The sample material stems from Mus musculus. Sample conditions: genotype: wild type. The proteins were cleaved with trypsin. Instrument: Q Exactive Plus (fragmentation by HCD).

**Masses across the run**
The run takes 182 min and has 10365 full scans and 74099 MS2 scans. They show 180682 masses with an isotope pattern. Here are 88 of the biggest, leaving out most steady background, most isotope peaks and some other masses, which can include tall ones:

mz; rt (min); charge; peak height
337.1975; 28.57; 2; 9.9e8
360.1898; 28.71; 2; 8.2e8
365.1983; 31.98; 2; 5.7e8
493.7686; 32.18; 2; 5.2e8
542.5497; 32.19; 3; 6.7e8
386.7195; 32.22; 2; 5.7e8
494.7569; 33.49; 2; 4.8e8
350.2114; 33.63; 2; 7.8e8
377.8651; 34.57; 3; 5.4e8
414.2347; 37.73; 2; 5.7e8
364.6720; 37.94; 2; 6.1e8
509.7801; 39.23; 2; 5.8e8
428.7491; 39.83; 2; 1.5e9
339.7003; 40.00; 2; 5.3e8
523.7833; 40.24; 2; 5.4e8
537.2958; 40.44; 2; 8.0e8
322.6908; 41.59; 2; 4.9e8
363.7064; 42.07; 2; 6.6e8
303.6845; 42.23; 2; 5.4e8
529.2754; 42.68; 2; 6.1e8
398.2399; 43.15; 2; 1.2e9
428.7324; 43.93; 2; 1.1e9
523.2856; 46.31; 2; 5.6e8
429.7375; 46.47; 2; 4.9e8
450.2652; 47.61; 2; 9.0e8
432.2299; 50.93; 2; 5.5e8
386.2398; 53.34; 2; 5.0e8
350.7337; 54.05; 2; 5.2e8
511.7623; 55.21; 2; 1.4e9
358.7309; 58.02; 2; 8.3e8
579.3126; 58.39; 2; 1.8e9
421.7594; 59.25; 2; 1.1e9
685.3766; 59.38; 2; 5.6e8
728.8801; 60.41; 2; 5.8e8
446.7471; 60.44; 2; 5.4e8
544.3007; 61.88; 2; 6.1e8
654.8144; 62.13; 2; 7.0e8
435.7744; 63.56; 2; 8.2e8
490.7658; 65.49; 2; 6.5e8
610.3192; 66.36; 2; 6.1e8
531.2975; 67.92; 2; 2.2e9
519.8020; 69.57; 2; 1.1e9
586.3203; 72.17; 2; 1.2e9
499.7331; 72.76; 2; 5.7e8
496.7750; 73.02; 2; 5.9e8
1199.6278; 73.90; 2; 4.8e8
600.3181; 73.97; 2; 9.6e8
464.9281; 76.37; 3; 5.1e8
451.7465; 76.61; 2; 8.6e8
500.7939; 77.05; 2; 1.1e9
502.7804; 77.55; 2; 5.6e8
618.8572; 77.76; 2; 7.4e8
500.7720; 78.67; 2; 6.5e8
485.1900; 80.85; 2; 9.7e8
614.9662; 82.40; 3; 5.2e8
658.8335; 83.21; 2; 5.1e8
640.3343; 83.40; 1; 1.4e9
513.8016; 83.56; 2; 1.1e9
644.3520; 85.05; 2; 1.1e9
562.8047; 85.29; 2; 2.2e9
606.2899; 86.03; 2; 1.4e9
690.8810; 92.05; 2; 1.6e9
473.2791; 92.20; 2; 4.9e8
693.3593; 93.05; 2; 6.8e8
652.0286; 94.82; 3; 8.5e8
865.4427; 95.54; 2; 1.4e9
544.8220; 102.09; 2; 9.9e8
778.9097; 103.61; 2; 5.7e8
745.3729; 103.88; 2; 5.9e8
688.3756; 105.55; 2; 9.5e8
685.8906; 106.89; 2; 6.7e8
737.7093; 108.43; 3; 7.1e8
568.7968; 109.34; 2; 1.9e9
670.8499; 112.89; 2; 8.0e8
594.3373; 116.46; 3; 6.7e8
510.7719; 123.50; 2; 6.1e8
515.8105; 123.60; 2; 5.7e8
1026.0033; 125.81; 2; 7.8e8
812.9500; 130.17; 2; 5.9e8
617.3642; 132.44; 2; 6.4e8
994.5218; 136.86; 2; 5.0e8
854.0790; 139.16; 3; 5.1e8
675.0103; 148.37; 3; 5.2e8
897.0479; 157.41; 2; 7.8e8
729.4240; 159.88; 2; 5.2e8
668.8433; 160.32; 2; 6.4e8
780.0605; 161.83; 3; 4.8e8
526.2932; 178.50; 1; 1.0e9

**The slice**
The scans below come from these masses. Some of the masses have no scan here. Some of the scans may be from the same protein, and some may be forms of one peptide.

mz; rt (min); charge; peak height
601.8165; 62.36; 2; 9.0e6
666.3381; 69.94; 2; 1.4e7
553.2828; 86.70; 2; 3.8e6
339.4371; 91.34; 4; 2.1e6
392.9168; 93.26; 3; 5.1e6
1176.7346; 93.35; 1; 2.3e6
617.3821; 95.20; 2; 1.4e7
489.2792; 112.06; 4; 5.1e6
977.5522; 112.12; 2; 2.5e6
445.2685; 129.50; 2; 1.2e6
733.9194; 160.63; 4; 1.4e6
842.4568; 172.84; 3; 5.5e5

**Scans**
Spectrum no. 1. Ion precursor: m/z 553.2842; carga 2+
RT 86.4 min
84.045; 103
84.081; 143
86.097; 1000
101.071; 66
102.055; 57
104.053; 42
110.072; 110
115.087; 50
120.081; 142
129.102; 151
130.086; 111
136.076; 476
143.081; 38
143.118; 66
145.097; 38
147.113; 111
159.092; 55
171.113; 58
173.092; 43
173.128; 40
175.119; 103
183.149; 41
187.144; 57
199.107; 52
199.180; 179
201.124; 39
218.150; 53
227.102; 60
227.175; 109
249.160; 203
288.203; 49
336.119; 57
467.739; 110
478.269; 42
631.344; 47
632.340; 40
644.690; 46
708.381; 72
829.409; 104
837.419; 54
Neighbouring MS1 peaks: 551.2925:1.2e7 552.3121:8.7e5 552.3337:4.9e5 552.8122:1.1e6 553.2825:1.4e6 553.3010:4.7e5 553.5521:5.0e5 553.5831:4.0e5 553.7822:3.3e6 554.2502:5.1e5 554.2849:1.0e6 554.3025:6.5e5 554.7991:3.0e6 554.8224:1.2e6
Assigned peaks:
| m/z | ion |
|---|---|
| 84.081 | imm K-NH3 |
| 86.097 | imm L/I |
| 129.102 | y1-H2O |
| 130.086 | y1-NH3 |
| 136.076 | imm Y |
| 147.113 | y1 |
| 201.124 | y2-NH3 |
| 218.150 | y2 |
| 249.160 | a2 |
| 336.119 | internal GYD |
| 829.409 | y7 |
What it could be:
1. LYGYDYLAK	0.55
Protein: Serine hydrolase BPHL (Bphl, Q8R164), if the peptide is right

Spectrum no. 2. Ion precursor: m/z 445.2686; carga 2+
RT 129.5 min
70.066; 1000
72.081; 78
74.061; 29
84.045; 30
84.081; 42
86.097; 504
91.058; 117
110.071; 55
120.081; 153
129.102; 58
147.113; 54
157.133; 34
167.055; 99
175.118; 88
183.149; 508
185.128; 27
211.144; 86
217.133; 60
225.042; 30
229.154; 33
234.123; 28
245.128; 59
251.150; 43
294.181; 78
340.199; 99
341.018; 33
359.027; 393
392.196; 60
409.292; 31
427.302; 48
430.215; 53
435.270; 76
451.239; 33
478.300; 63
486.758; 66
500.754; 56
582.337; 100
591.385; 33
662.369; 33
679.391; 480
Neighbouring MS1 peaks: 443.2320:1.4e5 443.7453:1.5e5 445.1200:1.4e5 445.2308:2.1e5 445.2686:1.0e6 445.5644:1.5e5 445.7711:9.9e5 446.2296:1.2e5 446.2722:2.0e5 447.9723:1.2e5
Assigned peaks:
| m/z | ion |
|---|---|
| 70.066 | imm P |
| 86.097 | imm L/I |
| 120.081 | imm F |
| 175.118 | y1 |
| 183.149 | a2 |
| 211.144 | b2 |
| 217.133 | internal PF-CO |
| 245.128 | internal PF |
| 340.199 | y5^2 |
| 392.196 | internal PFF |
| 435.270 | y3 |
| 582.337 | y4 |
| 662.369 | y5-NH3 |
| 679.391 | y5 |
What it could be:
1. PIPFFLR	0.85
Protein: Large ribosomal subunit protein uL15m (Mrpl15, Q9CPR5)

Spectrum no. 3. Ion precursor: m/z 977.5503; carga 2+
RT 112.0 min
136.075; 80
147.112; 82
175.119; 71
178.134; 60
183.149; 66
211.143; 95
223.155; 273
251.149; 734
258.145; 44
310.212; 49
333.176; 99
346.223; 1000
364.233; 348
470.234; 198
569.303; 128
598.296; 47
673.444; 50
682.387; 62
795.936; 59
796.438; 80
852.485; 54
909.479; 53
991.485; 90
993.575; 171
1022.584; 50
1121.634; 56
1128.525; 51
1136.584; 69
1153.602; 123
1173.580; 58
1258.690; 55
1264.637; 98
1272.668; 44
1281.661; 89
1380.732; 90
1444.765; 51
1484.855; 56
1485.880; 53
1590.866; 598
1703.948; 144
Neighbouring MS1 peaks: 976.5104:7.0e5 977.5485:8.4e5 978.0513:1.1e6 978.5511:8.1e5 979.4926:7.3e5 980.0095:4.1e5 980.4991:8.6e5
Assigned peaks:
| m/z | ion |
|---|---|
| 147.112 | y1 |
| 183.149 | internal LP-CO |
| 211.143 | internal LP |
| 223.155 | a2 |
| 251.149 | b2 |
| 258.145 | y2-H2O |
| 310.212 | internal PLV |
| 333.176 | y3 |
| 346.223 | b3-H2O |
| 364.233 | b3 |
| 470.234 | y4 |
| 569.303 | y5 |
| 673.444 | b6 |
| 682.387 | y6 |
| 795.936 | y14^2 |
| 796.438 | y14^2 13C |
| 852.485 | y15^2 |
| 993.575 | y9 |
| 1136.584 | y10-NH3 |
| 1153.602 | y10 |
| 1264.637 | y11-NH3 |
| 1281.661 | y11 |
| 1380.732 | y12 |
| 1484.855 | b13 |
| 1590.866 | y14 |
| 1703.948 | y15 |
What it could be:
1. HLLPLVQC[Carbamidomethyl]PTLIVHGEK	0.99
Protein: Serine hydrolase BPHL (Bphl, Q8R164)

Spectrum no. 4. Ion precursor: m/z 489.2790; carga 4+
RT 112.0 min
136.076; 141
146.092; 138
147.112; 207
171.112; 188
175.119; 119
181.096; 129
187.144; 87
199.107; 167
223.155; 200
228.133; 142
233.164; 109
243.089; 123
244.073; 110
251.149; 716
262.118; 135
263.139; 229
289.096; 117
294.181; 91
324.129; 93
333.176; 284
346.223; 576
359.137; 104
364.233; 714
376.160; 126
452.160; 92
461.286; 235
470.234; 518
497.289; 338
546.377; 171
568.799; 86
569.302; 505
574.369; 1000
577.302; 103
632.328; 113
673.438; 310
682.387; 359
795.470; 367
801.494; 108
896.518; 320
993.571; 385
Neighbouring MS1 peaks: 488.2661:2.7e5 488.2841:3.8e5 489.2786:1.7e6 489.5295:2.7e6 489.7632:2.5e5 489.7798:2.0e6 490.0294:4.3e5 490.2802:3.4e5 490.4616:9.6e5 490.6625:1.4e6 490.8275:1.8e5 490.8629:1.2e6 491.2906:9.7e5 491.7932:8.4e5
Same neutral mass as scan 3, at another charge and at about the same time. The peaks in common include that scan's b3, b6, y1, y3, y4, y5, y6 and y9.
Assigned peaks:
| m/z | ion |
|---|---|
| 147.112 | y1 |
| 171.112 | internal PT-CO |
| 181.096 | internal PT-H2O |
| 199.107 | internal PT |
| 223.155 | a2 |
| 228.133 | y6^3 |
| 251.149 | b2 |
| 289.096 | internal QC[Carbamidomethyl] |
| 324.129 | internal HGE |
| 333.176 | y3 |
| 346.223 | b3-H2O |
| 359.137 | internal C[Carbamidomethyl]PT |
| 364.233 | b3 |
| 461.286 | b4 |
| 470.234 | y4 |
| 497.289 | y9^2 |
| 546.377 | a5 |
| 569.302 | y5 |
| 574.369 | b5 |
| 577.302 | y10^2 |
| 632.328 | y11-H2O^2 |
| 673.438 | b6 |
| 682.387 | y6 |
| 795.470 | y7 |
| 801.494 | b7 |
| 896.518 | y8 |
| 993.571 | y9 |
What it could be:
1. HLLPLVQC[Carbamidomethyl]PTLIVHGEK	0.99
Protein: Serine hydrolase BPHL (Bphl, Q8R164)

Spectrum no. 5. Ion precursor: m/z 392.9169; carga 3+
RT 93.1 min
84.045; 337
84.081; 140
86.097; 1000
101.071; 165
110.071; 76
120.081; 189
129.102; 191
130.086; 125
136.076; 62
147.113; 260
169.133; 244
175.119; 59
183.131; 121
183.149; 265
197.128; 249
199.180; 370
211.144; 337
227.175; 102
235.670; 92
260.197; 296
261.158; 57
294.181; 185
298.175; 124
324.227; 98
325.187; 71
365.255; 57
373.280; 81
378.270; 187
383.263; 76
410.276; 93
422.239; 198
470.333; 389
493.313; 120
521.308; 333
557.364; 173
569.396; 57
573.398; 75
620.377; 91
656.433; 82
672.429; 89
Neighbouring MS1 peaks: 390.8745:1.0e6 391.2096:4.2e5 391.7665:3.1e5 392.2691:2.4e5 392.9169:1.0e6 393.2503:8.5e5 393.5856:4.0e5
Assigned peaks:
| m/z | ion |
|---|---|
| 84.045 | imm Q-NH3 |
| 84.081 | imm K-NH3 |
| 86.097 | imm L/I |
| 101.071 | imm Q |
| 129.102 | y1-H2O |
| 130.086 | y1-NH3 |
| 147.113 | y1 |
| 169.133 | a2 |
| 183.149 | internal PL-CO |
| 197.128 | b2 |
| 199.180 | internal LI-CO |
| 211.144 | internal PL |
| 227.175 | internal LI |
| 235.670 | y4^2 |
| 260.197 | y2 |
| 294.181 | b3 |
| 298.175 | internal SPL |
| 324.227 | internal PLI |
| 325.187 | internal PVQ |
| 373.280 | y3 |
| 422.239 | internal PPVQ |
| 470.333 | y4 |
| 493.313 | a5 |
| 521.308 | b5 |
| 557.364 | y5 |
| 620.377 | b6 |
| 656.433 | y6 |
What it could be:
1. VPPVQVSPLIK	0.99
Protein: ATP synthase F(0) complex subunit e, mitochondrial (Atp5me, Q06185)

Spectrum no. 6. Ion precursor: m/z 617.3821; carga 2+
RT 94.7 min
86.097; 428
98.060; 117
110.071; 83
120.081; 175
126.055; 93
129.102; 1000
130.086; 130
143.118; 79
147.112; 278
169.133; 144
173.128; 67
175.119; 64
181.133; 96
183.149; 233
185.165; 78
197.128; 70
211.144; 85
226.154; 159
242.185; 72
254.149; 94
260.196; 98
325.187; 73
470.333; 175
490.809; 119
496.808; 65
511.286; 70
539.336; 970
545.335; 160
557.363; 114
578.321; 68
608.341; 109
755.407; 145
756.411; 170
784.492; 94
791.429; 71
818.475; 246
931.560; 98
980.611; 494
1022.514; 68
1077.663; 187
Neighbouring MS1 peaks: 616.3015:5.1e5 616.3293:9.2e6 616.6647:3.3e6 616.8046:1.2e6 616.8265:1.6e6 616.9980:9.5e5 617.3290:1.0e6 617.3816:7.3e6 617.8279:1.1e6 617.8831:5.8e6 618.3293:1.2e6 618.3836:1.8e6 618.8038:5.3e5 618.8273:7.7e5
Relative to scan 5, the neutral mass is about 57.02 Da heavier. Recurring here: that scan's y1, y2, y4 and y5. Shifted by that mass: scan 5's b2 to 254.149.
Assigned peaks:
| m/z | ion |
|---|---|
| 86.097 | imm L/I |
| 129.102 | a1 |
| 130.086 | y1-NH3 |
| 147.112 | y1 |
| 169.133 | internal PV-CO |
| 183.149 | internal PL-CO |
| 197.128 | internal PV |
| 211.144 | internal PL |
| 226.154 | a2 |
| 242.185 | y2-H2O |
| 254.149 | b2 |
| 260.196 | y2 |
| 325.187 | internal PVQ |
| 470.333 | y4 |
| 490.809 | y9^2 |
| 511.286 | internal PVQVS |
| 539.336 | y10^2 |
| 557.363 | y5 |
| 608.341 | internal PPVQVS |
| 784.492 | y7 |
| 980.611 | y9 |
| 1077.663 | y10 |
What it could be:
1. [Carbamidomethyl]-VPPVQVSPLIK	0.85
Protein: ATP synthase F(0) complex subunit e, mitochondrial (Atp5me, Q06185)

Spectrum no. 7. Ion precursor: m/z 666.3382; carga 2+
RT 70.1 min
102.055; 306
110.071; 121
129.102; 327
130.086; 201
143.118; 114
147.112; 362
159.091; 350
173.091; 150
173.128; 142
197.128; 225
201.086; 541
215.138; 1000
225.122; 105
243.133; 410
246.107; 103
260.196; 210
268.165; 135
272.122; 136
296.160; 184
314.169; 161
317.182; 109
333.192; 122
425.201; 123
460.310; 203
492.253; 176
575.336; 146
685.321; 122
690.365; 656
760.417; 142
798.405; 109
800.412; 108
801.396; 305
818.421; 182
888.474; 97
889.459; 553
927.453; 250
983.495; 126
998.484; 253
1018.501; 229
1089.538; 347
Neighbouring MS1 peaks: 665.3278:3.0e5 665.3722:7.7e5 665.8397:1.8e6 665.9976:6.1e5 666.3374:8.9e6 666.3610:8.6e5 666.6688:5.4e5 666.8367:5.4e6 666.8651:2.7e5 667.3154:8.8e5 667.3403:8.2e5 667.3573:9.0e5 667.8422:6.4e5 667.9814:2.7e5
Assigned peaks:
| m/z | ion |
|---|---|
| 102.055 | a1 |
| 129.102 | y1-H2O |
| 130.086 | y1-NH3 |
| 147.112 | y1 |
| 173.091 | internal AE-CO |
| 201.086 | internal AE |
| 215.138 | a2 |
| 225.122 | b2-H2O |
| 243.133 | b2 |
| 260.196 | y2 |
| 272.122 | internal AEA |
| 296.160 | b3-H2O |
| 314.169 | b3 |
| 425.201 | b4-H2O |
| 460.310 | y4 |
| 575.336 | y5 |
| 690.365 | y6 |
| 800.412 | y7-H2O |
| 801.396 | y7-NH3 |
| 818.421 | y7 |
| 889.459 | y8 |
| 1018.501 | y9 |
| 1089.538 | y10 |
What it could be:
1. ELAEAQDDSILK	0.99
Protein: ATP synthase F(0) complex subunit e, mitochondrial (Atp5me, Q06185)

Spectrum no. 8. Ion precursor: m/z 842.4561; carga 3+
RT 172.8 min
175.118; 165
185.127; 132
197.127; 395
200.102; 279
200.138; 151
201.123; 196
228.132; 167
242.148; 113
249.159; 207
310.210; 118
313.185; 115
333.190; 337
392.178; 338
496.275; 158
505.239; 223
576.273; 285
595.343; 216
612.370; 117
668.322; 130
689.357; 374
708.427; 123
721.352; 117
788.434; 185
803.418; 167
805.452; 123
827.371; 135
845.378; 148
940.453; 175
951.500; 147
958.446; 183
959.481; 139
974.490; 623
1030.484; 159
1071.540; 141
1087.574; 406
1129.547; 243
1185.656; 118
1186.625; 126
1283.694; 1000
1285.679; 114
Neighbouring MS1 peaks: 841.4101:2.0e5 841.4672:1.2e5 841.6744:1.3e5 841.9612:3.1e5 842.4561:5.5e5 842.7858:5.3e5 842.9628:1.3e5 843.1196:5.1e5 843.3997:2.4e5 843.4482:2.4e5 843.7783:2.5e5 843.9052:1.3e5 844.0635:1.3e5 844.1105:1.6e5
Assigned peaks:
| m/z | ion |
|---|---|
| 185.127 | internal IA |
| 197.127 | internal PV |
| 200.138 | internal QV-CO |
| 228.132 | internal QV |
| 242.148 | internal IAG |
| 249.159 | a2 |
| 310.210 | internal VIP |
| 333.190 | y2 |
| 392.178 | b3 |
| 496.275 | internal PVIGE |
| 505.239 | y4 |
| 576.273 | y5 |
| 595.343 | internal PVIGEV |
| 668.322 | b5 |
| 689.357 | y6 |
| 788.434 | y7 |
| 974.490 | y9 |
| 1030.484 | b8 |
| 1087.574 | y10 |
| 1129.547 | b9 |
| 1186.625 | y11 |
| 1283.694 | y12 |
What it could be:
1. LYDLYSFQVIPVIGEVIAGDWK	0.90
Protein: 2-methoxy-6-polyprenyl-1,4-benzoquinol methylase, mitochondrial (Coq5, Q9CXI0)

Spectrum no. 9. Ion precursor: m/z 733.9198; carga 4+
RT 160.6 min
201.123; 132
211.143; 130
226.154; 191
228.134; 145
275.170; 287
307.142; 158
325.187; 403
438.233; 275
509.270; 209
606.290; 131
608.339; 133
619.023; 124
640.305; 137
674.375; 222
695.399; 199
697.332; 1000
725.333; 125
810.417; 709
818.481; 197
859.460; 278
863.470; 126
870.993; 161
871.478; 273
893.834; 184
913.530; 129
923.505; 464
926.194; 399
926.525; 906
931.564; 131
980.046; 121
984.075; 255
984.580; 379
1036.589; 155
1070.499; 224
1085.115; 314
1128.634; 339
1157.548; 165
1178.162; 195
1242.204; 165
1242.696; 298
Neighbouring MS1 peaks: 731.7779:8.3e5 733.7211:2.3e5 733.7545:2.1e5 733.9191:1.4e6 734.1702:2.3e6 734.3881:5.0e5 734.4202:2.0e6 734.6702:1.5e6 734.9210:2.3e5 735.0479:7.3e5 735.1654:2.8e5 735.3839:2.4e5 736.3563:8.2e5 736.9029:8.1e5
Assigned peaks:
| m/z | ion |
|---|---|
| 201.123 | y2-NH3 |
| 211.143 | internal PL |
| 226.154 | a2 |
| 228.134 | internal VQ |
| 275.170 | y3 |
| 325.187 | internal PVQ |
| 438.233 | y4 |
| 509.270 | y5 |
| 608.339 | internal PPVQVS |
| 640.305 | y6 |
| 697.332 | y7 |
| 810.417 | y8 |
| 859.460 | y16^2 |
| 893.834 | y25^3 |
| 913.530 | b16^2 |
| 923.505 | y9 |
| 926.194 | y26^3 |
| 926.525 | y26^3 13C |
| 980.046 | y18^2 |
| 1036.589 | y10 |
| 1085.115 | y20^2 |
| 1128.634 | y21^2 |
| 1178.162 | y22^2 |
| 1242.204 | y23^2 |
| 1242.696 | y23^2 13C |
What it could be:
1. [Carbamidomethyl]-VPPVQVSPLIKFGRYSALIIGMAYGAK	0.65
Protein: ATP synthase F(0) complex subunit e, mitochondrial (Atp5me, Q06185), if the peptide is right

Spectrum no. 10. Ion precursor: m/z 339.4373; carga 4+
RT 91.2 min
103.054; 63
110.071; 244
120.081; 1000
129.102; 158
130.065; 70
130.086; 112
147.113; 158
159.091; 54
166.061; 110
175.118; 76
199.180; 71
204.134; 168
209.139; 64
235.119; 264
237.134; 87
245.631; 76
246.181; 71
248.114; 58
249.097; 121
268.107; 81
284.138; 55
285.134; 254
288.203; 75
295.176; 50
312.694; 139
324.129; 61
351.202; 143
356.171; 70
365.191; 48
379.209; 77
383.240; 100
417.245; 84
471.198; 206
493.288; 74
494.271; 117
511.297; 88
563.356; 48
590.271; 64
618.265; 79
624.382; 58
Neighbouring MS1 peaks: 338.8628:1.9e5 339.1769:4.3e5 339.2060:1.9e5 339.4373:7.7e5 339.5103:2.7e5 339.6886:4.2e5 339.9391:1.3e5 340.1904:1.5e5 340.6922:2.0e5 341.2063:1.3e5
Assigned peaks:
| m/z | ion |
|---|---|
| 110.071 | imm H |
| 120.081 | imm F |
| 129.102 | y1-H2O |
| 130.086 | y1-NH3 |
| 147.113 | y1 |
| 209.139 | internal HV-CO |
| 237.134 | internal HV |
| 246.181 | y2 |
| 285.134 | b2 |
| 312.694 | y5^2 |
| 324.129 | internal HAD |
| 356.171 | b3 |
| 365.191 | internal QHV |
| 379.209 | internal LQH |
| 383.240 | y3 |
| 471.198 | b4 |
| 493.288 | y4-H2O |
| 494.271 | y4-NH3 |
| 511.297 | y4 |
| 590.271 | a5 |
| 618.265 | b5 |
| 624.382 | y5 |
What it could be:
1. FHADFLLQHVK	0.99
Protein: Serine hydrolase BPHL (Bphl, Q8R164)

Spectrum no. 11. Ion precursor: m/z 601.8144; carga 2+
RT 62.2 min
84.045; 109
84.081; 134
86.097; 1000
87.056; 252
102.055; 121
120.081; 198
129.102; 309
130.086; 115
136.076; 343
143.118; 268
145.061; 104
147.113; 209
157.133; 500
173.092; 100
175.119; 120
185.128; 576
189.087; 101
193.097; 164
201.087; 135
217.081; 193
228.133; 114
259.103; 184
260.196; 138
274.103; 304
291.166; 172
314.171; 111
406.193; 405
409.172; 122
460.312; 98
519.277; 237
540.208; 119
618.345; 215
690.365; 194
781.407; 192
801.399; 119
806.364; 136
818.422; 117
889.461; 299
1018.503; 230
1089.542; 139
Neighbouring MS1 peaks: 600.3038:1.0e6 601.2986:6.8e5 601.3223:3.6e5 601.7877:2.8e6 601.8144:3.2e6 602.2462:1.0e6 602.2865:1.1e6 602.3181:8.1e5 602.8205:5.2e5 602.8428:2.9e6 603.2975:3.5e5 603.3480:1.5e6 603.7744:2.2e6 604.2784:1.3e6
Relative to scan 7, this peptide measures about 129.05 Da lighter. The peaks in common include scan 7's y1, y2, y4, y6, y7, y8, y9 and y10. Moved by the same mass: scan 7's b3 to 185.128 (b2 here).
Assigned peaks:
| m/z | ion |
|---|---|
| 84.045 | imm E-H2O |
| 84.081 | imm K-NH3 |
| 86.097 | imm L/I |
| 102.055 | imm E |
| 129.102 | y1-H2O |
| 130.086 | y1-NH3 |
| 147.113 | y1 |
| 157.133 | a2 |
| 173.092 | internal AE-CO |
| 185.128 | b2 |
| 201.087 | internal AE |
| 260.196 | y2 |
| 314.171 | b3 |
| 460.312 | y4 |
| 690.365 | y6 |
| 801.399 | y7-NH3 |
| 818.422 | y7 |
| 889.461 | y8 |
| 1018.503 | y9 |
| 1089.542 | y10 |
What it could be:
1. LAEAQDDSILK	0.99
Protein: ATP synthase F(0) complex subunit e, mitochondrial (Atp5me, Q06185)

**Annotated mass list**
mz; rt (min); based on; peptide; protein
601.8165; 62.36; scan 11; LAEAQDDSILK; Atp5me
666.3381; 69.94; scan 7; ELAEAQDDSILK; Atp5me
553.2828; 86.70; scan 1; LYGYDYLAK (uncertain); Bphl, if the peptide is right
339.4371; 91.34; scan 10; FHADFLLQHVK; Bphl
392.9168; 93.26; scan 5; VPPVQVSPLIK; Atp5me
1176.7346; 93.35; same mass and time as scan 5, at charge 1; VPPVQVSPLIK; Atp5me
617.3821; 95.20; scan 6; [Carbamidomethyl]-VPPVQVSPLIK; Atp5me
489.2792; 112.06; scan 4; HLLPLVQC[Carbamidomethyl]PTLIVHGEK; Bphl
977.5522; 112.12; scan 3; HLLPLVQC[Carbamidomethyl]PTLIVHGEK; Bphl
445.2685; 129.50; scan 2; PIPFFLR; Mrpl15
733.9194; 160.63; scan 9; [Carbamidomethyl]-VPPVQVSPLIKFGRYSALIIGMAYGAK (uncertain); Atp5me, if the peptide is right
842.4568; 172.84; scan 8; LYDLYSFQVIPVIGEVIAGDWK; Coq5

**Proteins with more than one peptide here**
- Scans 3, 4 and 10: 2 peptides of Serine hydrolase BPHL (Bphl, Q8R164). These scans cover residues 227-243 and 250-260 of its 291 residues. Scan 1 may belong here too.
- Scans 5, 6, 7 and 11: 3 peptides of ATP synthase F(0) complex subunit e, mitochondrial (Atp5me, Q06185). These scans cover residues 2-12 and 60-71 of its 71 residues. Scan 9 may belong here too.